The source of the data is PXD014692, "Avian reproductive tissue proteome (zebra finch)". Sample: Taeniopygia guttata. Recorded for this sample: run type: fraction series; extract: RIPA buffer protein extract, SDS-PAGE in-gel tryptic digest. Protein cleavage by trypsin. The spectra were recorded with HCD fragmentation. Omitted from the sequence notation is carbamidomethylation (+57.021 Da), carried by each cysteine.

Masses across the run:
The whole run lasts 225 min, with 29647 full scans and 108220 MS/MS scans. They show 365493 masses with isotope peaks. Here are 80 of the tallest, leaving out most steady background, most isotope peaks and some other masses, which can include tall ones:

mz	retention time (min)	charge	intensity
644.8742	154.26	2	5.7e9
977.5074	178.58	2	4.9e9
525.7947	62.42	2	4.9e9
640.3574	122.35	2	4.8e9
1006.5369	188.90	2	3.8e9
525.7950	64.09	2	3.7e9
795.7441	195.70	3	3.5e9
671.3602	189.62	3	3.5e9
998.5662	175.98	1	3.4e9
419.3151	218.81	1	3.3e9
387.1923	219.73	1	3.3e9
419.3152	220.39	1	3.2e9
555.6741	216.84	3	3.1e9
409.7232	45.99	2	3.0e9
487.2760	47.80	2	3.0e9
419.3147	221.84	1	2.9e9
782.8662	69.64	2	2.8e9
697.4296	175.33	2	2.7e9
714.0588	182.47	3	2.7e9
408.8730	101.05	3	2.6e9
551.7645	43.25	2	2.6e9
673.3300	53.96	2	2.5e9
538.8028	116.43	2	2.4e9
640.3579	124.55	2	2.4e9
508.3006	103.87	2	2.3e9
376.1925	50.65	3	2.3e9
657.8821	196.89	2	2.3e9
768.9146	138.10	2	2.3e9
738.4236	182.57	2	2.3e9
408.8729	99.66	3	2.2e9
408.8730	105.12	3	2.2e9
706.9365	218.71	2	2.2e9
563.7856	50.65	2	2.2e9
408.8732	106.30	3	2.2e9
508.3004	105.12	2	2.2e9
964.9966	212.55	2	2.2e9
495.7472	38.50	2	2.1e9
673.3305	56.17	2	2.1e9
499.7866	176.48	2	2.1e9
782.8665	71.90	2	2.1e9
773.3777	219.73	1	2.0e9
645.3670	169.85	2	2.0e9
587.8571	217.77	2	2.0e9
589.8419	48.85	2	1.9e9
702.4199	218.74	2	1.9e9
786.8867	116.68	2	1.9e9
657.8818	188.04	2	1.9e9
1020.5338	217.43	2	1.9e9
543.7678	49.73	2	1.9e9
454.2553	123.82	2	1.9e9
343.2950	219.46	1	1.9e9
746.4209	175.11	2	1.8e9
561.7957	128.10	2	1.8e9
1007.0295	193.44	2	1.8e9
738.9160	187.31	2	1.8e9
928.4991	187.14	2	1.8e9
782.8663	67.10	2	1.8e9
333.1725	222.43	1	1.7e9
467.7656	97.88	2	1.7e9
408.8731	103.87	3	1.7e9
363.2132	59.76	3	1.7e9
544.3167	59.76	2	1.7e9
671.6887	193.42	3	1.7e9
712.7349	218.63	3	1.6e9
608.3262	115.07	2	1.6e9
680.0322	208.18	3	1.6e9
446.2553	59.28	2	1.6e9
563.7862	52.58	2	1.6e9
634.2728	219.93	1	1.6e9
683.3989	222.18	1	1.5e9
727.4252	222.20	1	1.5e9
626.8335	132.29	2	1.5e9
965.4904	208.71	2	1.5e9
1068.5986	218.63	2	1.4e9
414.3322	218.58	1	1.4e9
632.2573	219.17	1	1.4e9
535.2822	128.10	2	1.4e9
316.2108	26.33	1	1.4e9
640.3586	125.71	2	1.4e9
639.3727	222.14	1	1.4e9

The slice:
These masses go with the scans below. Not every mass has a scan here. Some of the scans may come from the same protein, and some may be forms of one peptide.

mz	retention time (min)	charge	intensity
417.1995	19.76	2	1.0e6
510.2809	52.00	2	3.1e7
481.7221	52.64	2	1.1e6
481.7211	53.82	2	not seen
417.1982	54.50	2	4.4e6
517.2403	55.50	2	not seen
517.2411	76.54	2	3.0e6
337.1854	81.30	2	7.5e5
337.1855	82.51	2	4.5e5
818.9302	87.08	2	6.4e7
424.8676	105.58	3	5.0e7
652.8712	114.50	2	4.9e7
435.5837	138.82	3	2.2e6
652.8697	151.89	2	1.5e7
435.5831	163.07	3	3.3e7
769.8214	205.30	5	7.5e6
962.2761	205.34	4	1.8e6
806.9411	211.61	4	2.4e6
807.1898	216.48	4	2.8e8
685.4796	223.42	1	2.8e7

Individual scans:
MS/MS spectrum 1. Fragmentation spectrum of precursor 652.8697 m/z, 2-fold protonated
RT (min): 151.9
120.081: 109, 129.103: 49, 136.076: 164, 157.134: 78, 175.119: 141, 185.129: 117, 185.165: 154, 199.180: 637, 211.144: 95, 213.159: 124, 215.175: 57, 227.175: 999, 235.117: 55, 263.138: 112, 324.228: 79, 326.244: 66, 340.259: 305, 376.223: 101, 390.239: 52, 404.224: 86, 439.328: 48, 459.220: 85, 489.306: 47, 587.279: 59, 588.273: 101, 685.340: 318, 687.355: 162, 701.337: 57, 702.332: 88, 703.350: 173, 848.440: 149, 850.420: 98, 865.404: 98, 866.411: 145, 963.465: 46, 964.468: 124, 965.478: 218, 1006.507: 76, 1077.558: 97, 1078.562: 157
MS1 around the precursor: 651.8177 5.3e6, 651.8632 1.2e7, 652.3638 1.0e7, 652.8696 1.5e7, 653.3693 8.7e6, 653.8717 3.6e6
What each peak is:
| m/z | ion |
|---|---|
| 136.076 | imm Y |
| 175.119 | y1+ |
| 185.165 | int. IV-CO |
| 199.180 | a2+ |
| 213.159 | int. IV |
| 227.175 | b2+ |
| 263.138 | int. VY |
| 326.244 | int. LIV |
| 340.259 | b3+ |
| 376.223 | int. IVY |
| 404.224 | y3+ |
| 439.328 | b4+ |
| 489.306 | int. LIVY |
| 685.340 | y5-H2O+ |
| 703.350 | y5+ |
| 866.411 | y6+ |
| 965.478 | y7+ |
| 1078.562 | y8+ |
Putative peptide: LLIVYPW[Oxidation]TQR 65% or LLIVYP[Oxidation]WTQR 10% or another sequence or form 25%
Same sequence; the site is what is uncertain.
Source protein: Hemoglobin subunit beta (B5G106) (or a close relative), if the peptide is right

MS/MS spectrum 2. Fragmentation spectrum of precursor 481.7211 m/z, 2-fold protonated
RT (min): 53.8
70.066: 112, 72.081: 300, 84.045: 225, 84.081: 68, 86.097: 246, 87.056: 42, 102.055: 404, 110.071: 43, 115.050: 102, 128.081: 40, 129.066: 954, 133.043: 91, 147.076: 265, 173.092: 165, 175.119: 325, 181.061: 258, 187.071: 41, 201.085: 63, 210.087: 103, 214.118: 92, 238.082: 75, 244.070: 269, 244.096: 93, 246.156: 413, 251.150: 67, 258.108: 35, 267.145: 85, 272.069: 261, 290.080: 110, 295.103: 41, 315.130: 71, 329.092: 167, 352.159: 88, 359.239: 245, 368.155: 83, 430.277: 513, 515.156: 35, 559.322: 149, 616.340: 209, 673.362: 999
What each peak is:
| m/z | ion |
|---|---|
| 84.045 | imm E-H2O |
| 86.097 | imm L/I |
| 87.056 | int. GG-CO |
| 102.055 | a1+ |
| 115.050 | int. GG |
| 133.043 | imm C(cam) |
| 173.092 | int. EA-CO |
| 175.119 | y1+ |
| 187.071 | int. GE |
| 201.085 | int. EA |
| 246.156 | y2+ |
| 258.108 | int. GEA |
| 272.069 | b2-H2O+ |
| 290.080 | b2+ |
| 315.130 | int. GGEA |
| 329.092 | b3-H2O+ |
| 359.239 | y3+ |
| 430.277 | y4+ |
| 515.156 | b5-H2O+ |
| 559.322 | y5+ |
| 616.340 | y6+ |
| 673.362 | y7+ |
Putative peptide: ECGGEALAR 99%
Source protein: Hemoglobin subunit beta (B5G106) (or a close relative)

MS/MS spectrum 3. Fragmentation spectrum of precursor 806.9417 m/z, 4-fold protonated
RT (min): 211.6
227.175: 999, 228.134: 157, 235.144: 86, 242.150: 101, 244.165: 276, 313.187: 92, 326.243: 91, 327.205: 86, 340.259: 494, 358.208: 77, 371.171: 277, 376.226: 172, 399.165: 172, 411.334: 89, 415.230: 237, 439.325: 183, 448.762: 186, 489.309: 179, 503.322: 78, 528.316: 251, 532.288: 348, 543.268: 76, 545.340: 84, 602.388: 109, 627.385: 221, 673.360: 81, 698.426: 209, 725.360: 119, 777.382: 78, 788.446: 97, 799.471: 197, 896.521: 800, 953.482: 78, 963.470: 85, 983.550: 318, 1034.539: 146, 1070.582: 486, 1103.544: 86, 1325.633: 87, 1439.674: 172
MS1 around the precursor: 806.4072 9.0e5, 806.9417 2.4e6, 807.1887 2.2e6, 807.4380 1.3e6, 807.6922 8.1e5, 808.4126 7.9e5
What each peak is:
| m/z | ion |
|---|---|
| 227.175 | b2+ |
| 228.134 | int. NL |
| 244.165 | y2+ |
| 326.243 | int. LIV |
| 340.259 | b3+ |
| 358.208 | y3+ |
| 411.334 | a4+ |
| 415.230 | y4+ |
| 439.325 | b4+ |
| 448.762 | y9++ |
| 489.309 | int. LIVY |
| 528.316 | y5+ |
| 602.388 | b5+ |
| 627.385 | y6+ |
| 698.426 | y7+ |
| 799.471 | y8+ |
| 896.521 | y9+ |
| 983.550 | y10+ |
| 1070.582 | y11+ |
Putative peptide: LLIVYPWTQRFFASFGNLSSPTAVLGNPK via the M+1 peak 95%
Source protein: Hemoglobin subunit beta (B5G106) (or a close relative)

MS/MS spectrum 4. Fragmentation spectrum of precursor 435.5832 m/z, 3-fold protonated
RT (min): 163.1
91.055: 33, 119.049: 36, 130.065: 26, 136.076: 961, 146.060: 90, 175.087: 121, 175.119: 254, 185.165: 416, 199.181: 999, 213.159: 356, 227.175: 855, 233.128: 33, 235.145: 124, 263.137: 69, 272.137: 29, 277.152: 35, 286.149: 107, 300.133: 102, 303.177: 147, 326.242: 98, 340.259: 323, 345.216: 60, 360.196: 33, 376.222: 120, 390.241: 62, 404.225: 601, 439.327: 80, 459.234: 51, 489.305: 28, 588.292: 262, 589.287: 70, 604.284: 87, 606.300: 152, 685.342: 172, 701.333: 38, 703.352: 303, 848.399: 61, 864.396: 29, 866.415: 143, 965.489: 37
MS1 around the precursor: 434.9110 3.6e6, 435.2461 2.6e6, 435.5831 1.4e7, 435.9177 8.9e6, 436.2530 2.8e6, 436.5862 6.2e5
What each peak is:
| m/z | ion |
|---|---|
| 136.076 | imm Y |
| 175.119 | y1+ |
| 185.165 | int. IV-CO |
| 199.181 | a2+ |
| 213.159 | int. IV |
| 227.175 | b2+ |
| 235.145 | int. VY-CO |
| 263.137 | int. VY |
| 272.137 | int. PW[Oxidation]-CO |
| 286.149 | y2-NH3+ |
| 300.133 | int. PW[Oxidation] |
| 303.177 | y2+ |
| 326.242 | int. LIV |
| 340.259 | b3+ |
| 360.196 | y8+++ |
| 376.222 | int. IVY |
| 404.225 | y3+ |
| 439.327 | b4+ |
| 489.305 | int. LIVY |
| 588.292 | y4-H2O+ |
| 606.300 | y4+ |
| 685.342 | y5-H2O+ |
| 703.352 | y5+ |
| 848.399 | y6-H2O+ |
| 866.415 | y6+ |
| 965.489 | y7+ |
Putative peptide: LLIVYPW[Oxidation]TQR 75% or another sequence or form 25%
Source protein: Hemoglobin subunit beta (B5G106) (or a close relative), if the peptide is right

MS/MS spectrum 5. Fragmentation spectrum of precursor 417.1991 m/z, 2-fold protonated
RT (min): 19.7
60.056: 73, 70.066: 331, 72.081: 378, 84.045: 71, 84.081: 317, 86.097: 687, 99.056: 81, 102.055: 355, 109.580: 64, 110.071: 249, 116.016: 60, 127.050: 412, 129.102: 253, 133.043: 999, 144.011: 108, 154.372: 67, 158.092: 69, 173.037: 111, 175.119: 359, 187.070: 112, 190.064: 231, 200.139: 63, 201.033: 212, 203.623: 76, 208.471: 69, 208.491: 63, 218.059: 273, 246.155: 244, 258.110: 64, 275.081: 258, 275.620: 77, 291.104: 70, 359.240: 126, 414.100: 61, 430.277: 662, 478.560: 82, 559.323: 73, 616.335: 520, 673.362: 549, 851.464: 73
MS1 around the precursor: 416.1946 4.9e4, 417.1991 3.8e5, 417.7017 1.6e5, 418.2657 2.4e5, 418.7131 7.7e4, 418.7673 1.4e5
Relative to scan 2, the neutral mass is about 129.04 Da lighter. Shared peaks include scan 2's y1+, y2+, y3+, y4+, y5+, y6+ and y7+.
What each peak is:
| m/z | ion |
|---|---|
| 84.045 | imm E-H2O |
| 86.097 | imm L/I |
| 102.055 | imm E |
| 133.043 | a1+ |
| 158.092 | y1-NH3+ |
| 175.119 | y1+ |
| 187.070 | int. GE |
| 190.064 | a2+ |
| 218.059 | b2+ |
| 246.155 | y2+ |
| 258.110 | int. GEA |
| 275.081 | b3+ |
| 359.240 | y3+ |
| 430.277 | y4+ |
| 559.323 | y5+ |
| 616.335 | y6+ |
| 673.362 | y7+ |
Putative peptide: CGGEALAR 99%
Source protein: Hemoglobin subunit beta (B5G106) (or a close relative)

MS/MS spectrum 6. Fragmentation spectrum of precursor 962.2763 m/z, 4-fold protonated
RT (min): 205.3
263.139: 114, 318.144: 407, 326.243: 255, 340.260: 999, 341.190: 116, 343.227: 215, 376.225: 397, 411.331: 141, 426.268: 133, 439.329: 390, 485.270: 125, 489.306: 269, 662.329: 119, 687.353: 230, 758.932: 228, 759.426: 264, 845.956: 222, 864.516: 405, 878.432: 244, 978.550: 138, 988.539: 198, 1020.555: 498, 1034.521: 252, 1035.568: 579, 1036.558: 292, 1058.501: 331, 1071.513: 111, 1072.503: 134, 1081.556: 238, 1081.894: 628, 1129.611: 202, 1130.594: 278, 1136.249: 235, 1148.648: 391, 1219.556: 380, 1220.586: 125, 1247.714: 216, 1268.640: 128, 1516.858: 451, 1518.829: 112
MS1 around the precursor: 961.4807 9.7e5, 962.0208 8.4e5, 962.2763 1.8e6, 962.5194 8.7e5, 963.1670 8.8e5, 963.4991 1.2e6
What each peak is:
| m/z | ion |
|---|---|
| 326.243 | int. LIV |
| 340.260 | b3+ |
| 341.190 | y3+ |
| 376.225 | int. IVY |
| 411.331 | a4+ |
| 439.329 | b4+ |
| 489.306 | int. LIVY |
| 758.932 | y15++ |
| 845.956 | y17++ |
| 864.516 | y8+ |
| 978.550 | y9+ |
| 1035.568 | y10+ |
| 1081.556 | y30+++ |
| 1081.894 | y30+++ iso1 |
| 1148.648 | y11+ |
| 1247.714 | y12+ |
| 1516.858 | y15+ |
Putative peptide: LLIVYPWTQRFFASFGNLSSPTAVLGNPKVQAHGK via the M+2 peak 75% or LLIVYPWTQRFFASFGN[Deamidated]LSSPTAVLGNPKVQAHGK via the M+1 peak 15%
Deamidation and a 13C precursor both add about 1 Da.
Source protein: Hemoglobin subunit beta (B5G106) (or a close relative)

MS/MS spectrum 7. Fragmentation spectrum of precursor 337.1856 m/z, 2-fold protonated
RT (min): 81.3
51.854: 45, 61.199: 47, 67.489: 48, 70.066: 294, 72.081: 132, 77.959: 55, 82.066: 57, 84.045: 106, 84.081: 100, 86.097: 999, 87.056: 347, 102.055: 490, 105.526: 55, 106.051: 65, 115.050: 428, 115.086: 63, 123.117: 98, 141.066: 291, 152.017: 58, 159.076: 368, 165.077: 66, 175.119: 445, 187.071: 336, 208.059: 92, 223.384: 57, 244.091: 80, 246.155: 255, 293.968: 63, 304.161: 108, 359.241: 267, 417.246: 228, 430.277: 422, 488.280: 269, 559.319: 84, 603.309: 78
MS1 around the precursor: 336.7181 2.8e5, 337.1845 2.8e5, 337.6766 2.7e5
Against scan 5, this peptide measures about 160.03 Da lighter. The peaks in common include scan 5's y1+, y2+, y3+, y4+ and y5+. Shifted by that mass: that scan's b3+ to 115.050 (b2+ here).
What each peak is:
| m/z | ion |
|---|---|
| 84.045 | imm E-H2O |
| 86.097 | imm L/I |
| 87.056 | a2+ |
| 102.055 | imm E |
| 115.050 | b2+ |
| 159.076 | int. GE-CO |
| 175.119 | y1+ |
| 187.071 | int. GE |
| 244.091 | b3+ |
| 246.155 | y2+ |
| 359.241 | y3+ |
| 430.277 | y4+ |
| 559.319 | y5+ |
Putative peptide: GGEALAR 98%
Source protein: Hemoglobin subunit beta (B5G106) (or a close relative)

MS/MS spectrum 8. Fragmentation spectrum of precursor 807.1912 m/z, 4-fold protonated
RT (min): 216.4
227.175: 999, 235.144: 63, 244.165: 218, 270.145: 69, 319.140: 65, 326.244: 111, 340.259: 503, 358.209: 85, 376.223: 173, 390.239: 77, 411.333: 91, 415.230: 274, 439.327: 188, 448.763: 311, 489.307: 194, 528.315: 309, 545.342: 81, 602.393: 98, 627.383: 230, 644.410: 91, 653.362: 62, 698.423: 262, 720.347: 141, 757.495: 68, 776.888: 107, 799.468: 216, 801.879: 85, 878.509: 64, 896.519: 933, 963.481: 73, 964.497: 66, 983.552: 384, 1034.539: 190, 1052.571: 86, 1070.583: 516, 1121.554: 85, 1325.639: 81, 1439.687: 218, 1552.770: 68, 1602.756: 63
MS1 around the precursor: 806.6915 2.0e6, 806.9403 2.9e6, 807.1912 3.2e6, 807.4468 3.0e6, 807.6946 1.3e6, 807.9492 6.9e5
What each peak is:
| m/z | ion |
|---|---|
| 227.175 | b2+ |
| 244.165 | y2+ |
| 270.145 | int. PTA |
| 319.140 | int. FGN |
| 326.244 | int. LIV |
| 340.259 | b3+ |
| 358.209 | y3+ |
| 376.223 | int. IVY |
| 411.333 | a4+ |
| 415.230 | y4+ |
| 439.327 | b4+ |
| 448.763 | y9++ |
| 489.307 | int. LIVY |
| 528.315 | y5+ |
| 602.393 | b5+ |
| 627.383 | y6+ |
| 698.423 | y7+ |
| 799.468 | y8+ |
| 878.509 | y9-H2O+ |
| 896.519 | y9+ |
| 983.552 | y10+ |
| 1052.571 | y11-H2O+ |
| 1070.583 | y11+ |
Putative peptide: LLIVYPWTQRFFASFGNLSSPTAVLGNPK via the M+2 peak 95%
Source protein: Hemoglobin subunit beta (B5G106) (or a close relative)

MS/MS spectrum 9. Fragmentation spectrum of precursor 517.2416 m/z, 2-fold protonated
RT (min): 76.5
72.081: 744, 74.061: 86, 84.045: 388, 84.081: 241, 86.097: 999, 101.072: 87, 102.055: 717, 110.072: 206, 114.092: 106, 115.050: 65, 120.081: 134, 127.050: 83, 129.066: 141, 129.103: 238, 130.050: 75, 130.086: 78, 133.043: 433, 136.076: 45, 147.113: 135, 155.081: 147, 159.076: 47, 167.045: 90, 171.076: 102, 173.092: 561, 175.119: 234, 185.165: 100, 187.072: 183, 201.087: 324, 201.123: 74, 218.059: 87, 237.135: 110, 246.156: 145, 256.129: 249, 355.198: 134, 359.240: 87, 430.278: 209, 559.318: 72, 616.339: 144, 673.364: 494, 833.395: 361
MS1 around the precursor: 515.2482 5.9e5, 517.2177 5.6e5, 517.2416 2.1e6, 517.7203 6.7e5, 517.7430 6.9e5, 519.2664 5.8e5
Against scan 2, the neutral mass is about 71.04 Da heavier. Shared peaks include that scan's y1+, y2+, y3+, y4+, y5+, y6+ and y7+.
What each peak is:
| m/z | ion |
|---|---|
| 84.045 | imm E-H2O |
| 86.097 | imm L/I |
| 102.055 | imm E |
| 115.050 | int. GG |
| 133.043 | imm C(cam) |
| 159.076 | int. GE-CO |
| 173.092 | a2+ |
| 175.119 | y1+ |
| 187.072 | int. GE |
| 201.087 | b2+ |
| 218.059 | int. CG |
| 246.156 | y2+ |
| 359.240 | y3+ |
| 430.278 | y4+ |
| 559.318 | y5+ |
| 616.339 | y6+ |
| 673.364 | y7+ |
| 833.395 | y8+ |
Putative peptide: AECGGEALAR 99%
Source protein: Hemoglobin subunit beta (B5G106) (or a close relative)

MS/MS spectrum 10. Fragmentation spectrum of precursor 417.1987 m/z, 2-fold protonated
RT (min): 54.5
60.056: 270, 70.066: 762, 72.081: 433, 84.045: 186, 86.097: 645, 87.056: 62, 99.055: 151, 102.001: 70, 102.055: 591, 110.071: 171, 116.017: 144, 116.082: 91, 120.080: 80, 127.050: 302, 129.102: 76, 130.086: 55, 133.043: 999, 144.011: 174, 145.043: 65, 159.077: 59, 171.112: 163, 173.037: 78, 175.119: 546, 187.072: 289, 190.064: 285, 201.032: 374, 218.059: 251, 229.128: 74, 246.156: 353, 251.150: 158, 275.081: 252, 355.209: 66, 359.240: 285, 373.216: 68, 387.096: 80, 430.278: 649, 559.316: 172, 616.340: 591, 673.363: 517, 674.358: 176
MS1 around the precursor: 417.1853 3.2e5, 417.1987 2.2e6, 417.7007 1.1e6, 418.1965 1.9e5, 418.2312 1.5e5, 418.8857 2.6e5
Same precursor as scan 5, but 35 min later. Recurring here: that scan's b3+, y1+, y2+, y3+, y4+, y5+, y6+ and y7+.
What each peak is:
| m/z | ion |
|---|---|
| 84.045 | imm E-H2O |
| 86.097 | imm L/I |
| 102.055 | imm E |
| 133.043 | a1+ |
| 159.077 | int. GE-CO |
| 175.119 | y1+ |
| 187.072 | int. GE |
| 190.064 | a2+ |
| 218.059 | b2+ |
| 229.128 | y2-NH3+ |
| 246.156 | y2+ |
| 275.081 | b3+ |
| 359.240 | y3+ |
| 430.278 | y4+ |
| 559.316 | y5+ |
| 616.340 | y6+ |
| 673.363 | y7+ |
Putative peptide: CGGEALAR 99%
Source protein: Hemoglobin subunit beta (B5G106) (or a close relative)

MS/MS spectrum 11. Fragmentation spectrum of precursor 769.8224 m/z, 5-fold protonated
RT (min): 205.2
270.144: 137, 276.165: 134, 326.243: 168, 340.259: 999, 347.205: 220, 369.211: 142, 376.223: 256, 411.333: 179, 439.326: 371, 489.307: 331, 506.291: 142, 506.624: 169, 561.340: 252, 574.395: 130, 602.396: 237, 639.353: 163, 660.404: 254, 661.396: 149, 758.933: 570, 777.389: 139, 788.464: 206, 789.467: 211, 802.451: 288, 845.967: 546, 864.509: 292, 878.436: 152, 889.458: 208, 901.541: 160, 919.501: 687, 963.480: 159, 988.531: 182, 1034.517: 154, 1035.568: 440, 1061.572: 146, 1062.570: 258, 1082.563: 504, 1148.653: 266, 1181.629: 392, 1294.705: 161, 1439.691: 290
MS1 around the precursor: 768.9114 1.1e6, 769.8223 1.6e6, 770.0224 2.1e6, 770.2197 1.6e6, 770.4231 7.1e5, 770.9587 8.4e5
What each peak is:
| m/z | ion |
|---|---|
| 270.144 | int. PTA |
| 326.243 | int. LIV |
| 340.259 | b3+ |
| 369.211 | int. PTAV |
| 376.223 | int. IVY |
| 411.333 | a4+ |
| 439.326 | b4+ |
| 489.307 | int. LIVY |
| 506.291 | y15+++ |
| 506.624 | y15+++ iso1 |
| 574.395 | a5+ |
| 602.396 | b5+ |
| 639.353 | y6+ |
| 758.933 | y15++ |
| 802.451 | y16++ |
| 845.967 | y17++ |
| 864.509 | y8+ |
| 1035.568 | y10+ |
| 1061.572 | y21++ |
| 1148.653 | y11+ |
Putative peptide: LLIVYPWTQRFFASFGNLSSPTAVLGNPKVQAHGK via the M+1 peak 80% or LLIVYPWTQRFFASFGN[Deamidated]LSSPTAVLGNPKVQAHGK 5%
Deamidation and a 13C precursor both add about 1 Da.
Source protein: Hemoglobin subunit beta (B5G106) (or a close relative)

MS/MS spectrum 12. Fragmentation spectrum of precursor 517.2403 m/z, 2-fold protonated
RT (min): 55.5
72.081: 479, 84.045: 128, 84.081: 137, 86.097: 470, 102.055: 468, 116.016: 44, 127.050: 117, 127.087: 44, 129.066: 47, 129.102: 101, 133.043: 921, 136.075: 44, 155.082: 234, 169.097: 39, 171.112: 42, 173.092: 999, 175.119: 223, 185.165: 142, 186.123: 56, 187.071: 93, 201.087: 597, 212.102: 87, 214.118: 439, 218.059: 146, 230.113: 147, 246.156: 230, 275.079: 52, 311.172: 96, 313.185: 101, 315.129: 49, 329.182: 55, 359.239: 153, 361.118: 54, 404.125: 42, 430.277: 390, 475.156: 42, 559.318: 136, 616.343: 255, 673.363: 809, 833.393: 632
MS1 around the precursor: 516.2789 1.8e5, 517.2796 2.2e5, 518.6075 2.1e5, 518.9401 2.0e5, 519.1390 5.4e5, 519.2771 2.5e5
The same precursor as scan 9, but 21 min earlier. The peaks in common include scan 9's y1+, y2+, y3+, y4+, y5+, y6+, y7+ and y8+.
What each peak is:
| m/z | ion |
|---|---|
| 84.045 | imm E-H2O |
| 86.097 | imm L/I |
| 102.055 | imm E |
| 133.043 | imm C(cam) |
| 173.092 | a2+ |
| 175.119 | y1+ |
| 187.071 | int. GE |
| 201.087 | b2+ |
| 218.059 | int. CG |
| 246.156 | y2+ |
| 275.079 | int. CGG |
| 315.129 | int. GGEA |
| 359.239 | y3+ |
| 361.118 | b3+ |
| 404.125 | int. ECGG |
| 430.277 | y4+ |
| 475.156 | b5+ |
| 559.318 | y5+ |
| 616.343 | y6+ |
| 673.363 | y7+ |
| 833.393 | y8+ |
Putative peptide: AECGGEALAR 99%
Source protein: Hemoglobin subunit beta (B5G106) (or a close relative)

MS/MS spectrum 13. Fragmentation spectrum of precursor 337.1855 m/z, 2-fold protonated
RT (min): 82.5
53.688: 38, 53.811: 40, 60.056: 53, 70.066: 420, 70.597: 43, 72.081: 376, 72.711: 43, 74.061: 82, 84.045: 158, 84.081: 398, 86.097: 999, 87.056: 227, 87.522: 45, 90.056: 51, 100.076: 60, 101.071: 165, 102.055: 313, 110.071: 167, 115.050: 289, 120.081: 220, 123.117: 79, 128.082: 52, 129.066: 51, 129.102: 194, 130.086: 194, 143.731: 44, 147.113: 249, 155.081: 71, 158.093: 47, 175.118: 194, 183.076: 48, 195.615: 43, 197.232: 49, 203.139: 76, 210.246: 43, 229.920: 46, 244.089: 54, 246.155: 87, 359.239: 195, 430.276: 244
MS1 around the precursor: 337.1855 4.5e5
The same precursor as scan 7. Shared peaks include scan 7's b2+, b3+, y1+, y2+, y3+ and y4+.
What each peak is:
| m/z | ion |
|---|---|
| 84.045 | imm E-H2O |
| 86.097 | imm L/I |
| 87.056 | a2+ |
| 102.055 | imm E |
| 115.050 | b2+ |
| 158.093 | y1-NH3+ |
| 175.118 | y1+ |
| 244.089 | b3+ |
| 246.155 | y2+ |
| 359.239 | y3+ |
| 430.276 | y4+ |
Putative peptide: GGEALAR 95%
Source protein: Hemoglobin subunit beta (B5G106) (or a close relative)

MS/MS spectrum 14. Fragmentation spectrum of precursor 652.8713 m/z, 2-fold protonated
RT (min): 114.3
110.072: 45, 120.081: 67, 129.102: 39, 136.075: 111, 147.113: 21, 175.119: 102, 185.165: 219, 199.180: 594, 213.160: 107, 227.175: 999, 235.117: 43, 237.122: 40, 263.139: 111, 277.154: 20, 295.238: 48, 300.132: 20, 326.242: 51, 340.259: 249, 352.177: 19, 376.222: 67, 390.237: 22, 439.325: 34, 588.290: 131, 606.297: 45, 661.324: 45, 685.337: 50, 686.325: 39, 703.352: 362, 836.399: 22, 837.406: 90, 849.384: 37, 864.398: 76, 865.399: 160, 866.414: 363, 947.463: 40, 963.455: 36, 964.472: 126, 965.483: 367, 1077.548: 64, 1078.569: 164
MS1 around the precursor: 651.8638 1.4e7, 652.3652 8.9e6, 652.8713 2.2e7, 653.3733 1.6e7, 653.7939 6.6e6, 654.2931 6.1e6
What each peak is:
| m/z | ion |
|---|---|
| 136.075 | imm Y |
| 175.119 | y1+ |
| 185.165 | int. IV-CO |
| 199.180 | a2+ |
| 213.160 | int. IV |
| 227.175 | b2+ |
| 263.139 | int. VY |
| 300.132 | int. PW[Oxidation] |
| 326.242 | int. LIV |
| 340.259 | b3+ |
| 352.177 | y5++ |
| 376.222 | int. IVY |
| 439.325 | b4+ |
| 588.290 | y4-H2O+ |
| 606.297 | y4+ |
| 685.337 | y5-H2O+ |
| 686.325 | y5-NH3+ |
| 703.352 | y5+ |
| 849.384 | y6-NH3+ |
| 866.414 | y6+ |
| 947.463 | y7-H2O+ |
| 965.483 | y7+ |
| 1078.569 | y8+ |
Putative peptide: LLIVYPW[Oxidation]TQR 70% or another sequence or form 30%
Source protein: Hemoglobin subunit beta (B5G106) (or a close relative), if the peptide is right

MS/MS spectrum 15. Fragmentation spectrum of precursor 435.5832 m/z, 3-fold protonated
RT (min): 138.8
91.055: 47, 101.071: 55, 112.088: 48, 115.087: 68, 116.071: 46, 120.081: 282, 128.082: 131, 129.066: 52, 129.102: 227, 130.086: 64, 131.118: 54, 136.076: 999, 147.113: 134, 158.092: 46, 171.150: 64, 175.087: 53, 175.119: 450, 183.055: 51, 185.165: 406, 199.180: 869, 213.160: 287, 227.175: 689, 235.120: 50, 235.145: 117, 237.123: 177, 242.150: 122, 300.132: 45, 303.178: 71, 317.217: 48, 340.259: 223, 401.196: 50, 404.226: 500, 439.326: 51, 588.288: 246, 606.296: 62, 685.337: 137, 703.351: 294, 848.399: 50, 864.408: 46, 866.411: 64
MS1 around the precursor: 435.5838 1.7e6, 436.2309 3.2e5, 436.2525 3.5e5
What each peak is:
| m/z | ion |
|---|---|
| 101.071 | imm Q |
| 112.088 | imm R-NH3 |
| 136.076 | imm Y |
| 158.092 | y1-NH3+ |
| 175.119 | y1+ |
| 185.165 | int. IV-CO |
| 199.180 | a2+ |
| 213.160 | int. IV |
| 227.175 | b2+ |
| 300.132 | int. PW[Oxidation] |
| 303.178 | y2+ |
| 340.259 | b3+ |
| 404.226 | y3+ |
| 439.326 | b4+ |
| 588.288 | y4-H2O+ |
| 606.296 | y4+ |
| 685.337 | y5-H2O+ |
| 703.351 | y5+ |
| 848.399 | y6-H2O+ |
| 866.411 | y6+ |
Putative peptide: LLIVYPW[Oxidation]TQR 75% or another sequence or form 25%
Source protein: Hemoglobin subunit beta (B5G106) (or a close relative), if the peptide is right

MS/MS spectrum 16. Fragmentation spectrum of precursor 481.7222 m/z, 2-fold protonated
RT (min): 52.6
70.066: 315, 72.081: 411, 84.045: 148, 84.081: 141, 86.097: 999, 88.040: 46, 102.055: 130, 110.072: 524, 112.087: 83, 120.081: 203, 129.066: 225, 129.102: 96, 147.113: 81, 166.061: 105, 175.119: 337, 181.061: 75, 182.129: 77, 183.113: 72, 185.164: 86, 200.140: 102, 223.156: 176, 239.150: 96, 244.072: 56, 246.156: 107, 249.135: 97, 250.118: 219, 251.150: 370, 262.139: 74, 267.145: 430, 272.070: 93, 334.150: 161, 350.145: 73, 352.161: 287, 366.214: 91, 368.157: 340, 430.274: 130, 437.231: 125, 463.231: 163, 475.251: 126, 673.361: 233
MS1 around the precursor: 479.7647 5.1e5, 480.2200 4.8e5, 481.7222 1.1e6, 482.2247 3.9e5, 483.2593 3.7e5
Same precursor as scan 2. The peaks in common include scan 2's y1+, y2+, y4+ and y7+.
What each peak is:
| m/z | ion |
|---|---|
| 84.045 | imm E-H2O |
| 86.097 | imm L/I |
| 102.055 | a1+ |
| 112.087 | imm R-NH3 |
| 175.119 | y1+ |
| 246.156 | y2+ |
| 272.070 | b2-H2O+ |
| 430.274 | y4+ |
| 673.361 | y7+ |
Putative peptide: ECGGEALAR 80% or another sequence or form 20%
Source protein: Hemoglobin subunit beta (B5G106) (or a close relative), if the peptide is right

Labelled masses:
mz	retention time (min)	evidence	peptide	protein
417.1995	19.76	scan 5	CGGEALAR	Hemoglobin subunit beta (B5G106) (or a close relative)
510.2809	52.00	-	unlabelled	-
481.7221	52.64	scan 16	ECGGEALAR (uncertain)	Hemoglobin subunit beta (B5G106) (or a close relative), if the peptide is right
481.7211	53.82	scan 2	ECGGEALAR	Hemoglobin subunit beta (B5G106) (or a close relative)
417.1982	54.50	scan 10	CGGEALAR	Hemoglobin subunit beta (B5G106) (or a close relative)
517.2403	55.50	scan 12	AECGGEALAR	Hemoglobin subunit beta (B5G106) (or a close relative)
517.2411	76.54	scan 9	AECGGEALAR	Hemoglobin subunit beta (B5G106) (or a close relative)
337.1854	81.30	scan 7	GGEALAR	Hemoglobin subunit beta (B5G106) (or a close relative)
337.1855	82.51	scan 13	GGEALAR	Hemoglobin subunit beta (B5G106) (or a close relative)
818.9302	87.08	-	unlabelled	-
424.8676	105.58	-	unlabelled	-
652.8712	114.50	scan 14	LLIVYPW[Oxidation]TQR (uncertain)	Hemoglobin subunit beta (B5G106) (or a close relative), if the peptide is right
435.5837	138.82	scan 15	LLIVYPW[Oxidation]TQR (uncertain)	Hemoglobin subunit beta (B5G106) (or a close relative), if the peptide is right
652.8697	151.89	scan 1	LLIVYPW[Oxidation]TQR (uncertain)	Hemoglobin subunit beta (B5G106) (or a close relative), if the peptide is right
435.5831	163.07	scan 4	LLIVYPW[Oxidation]TQR (uncertain)	Hemoglobin subunit beta (B5G106) (or a close relative), if the peptide is right
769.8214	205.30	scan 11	LLIVYPWTQRFFASFGNLSSPTAVLGNPKVQAHGK via the M+1 peak (uncertain)	Hemoglobin subunit beta (B5G106) (or a close relative)
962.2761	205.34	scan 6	LLIVYPWTQRFFASFGNLSSPTAVLGNPKVQAHGK via the M+2 peak (uncertain)	Hemoglobin subunit beta (B5G106) (or a close relative)
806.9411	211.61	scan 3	LLIVYPWTQRFFASFGNLSSPTAVLGNPK via the M+1 peak	Hemoglobin subunit beta (B5G106) (or a close relative)
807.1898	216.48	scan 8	LLIVYPWTQRFFASFGNLSSPTAVLGNPK via the M+2 peak	Hemoglobin subunit beta (B5G106) (or a close relative)
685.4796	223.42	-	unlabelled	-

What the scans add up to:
- Scans 2, 3, 5, 6, 7, 8, 9, 10, 11, 12 and 13: 6 peptides of Hemoglobin subunit beta (B5G106). These scans cover residues 22-66 of its 147 residues. Scans 1, 4, 14, 15 and 16 may belong here too.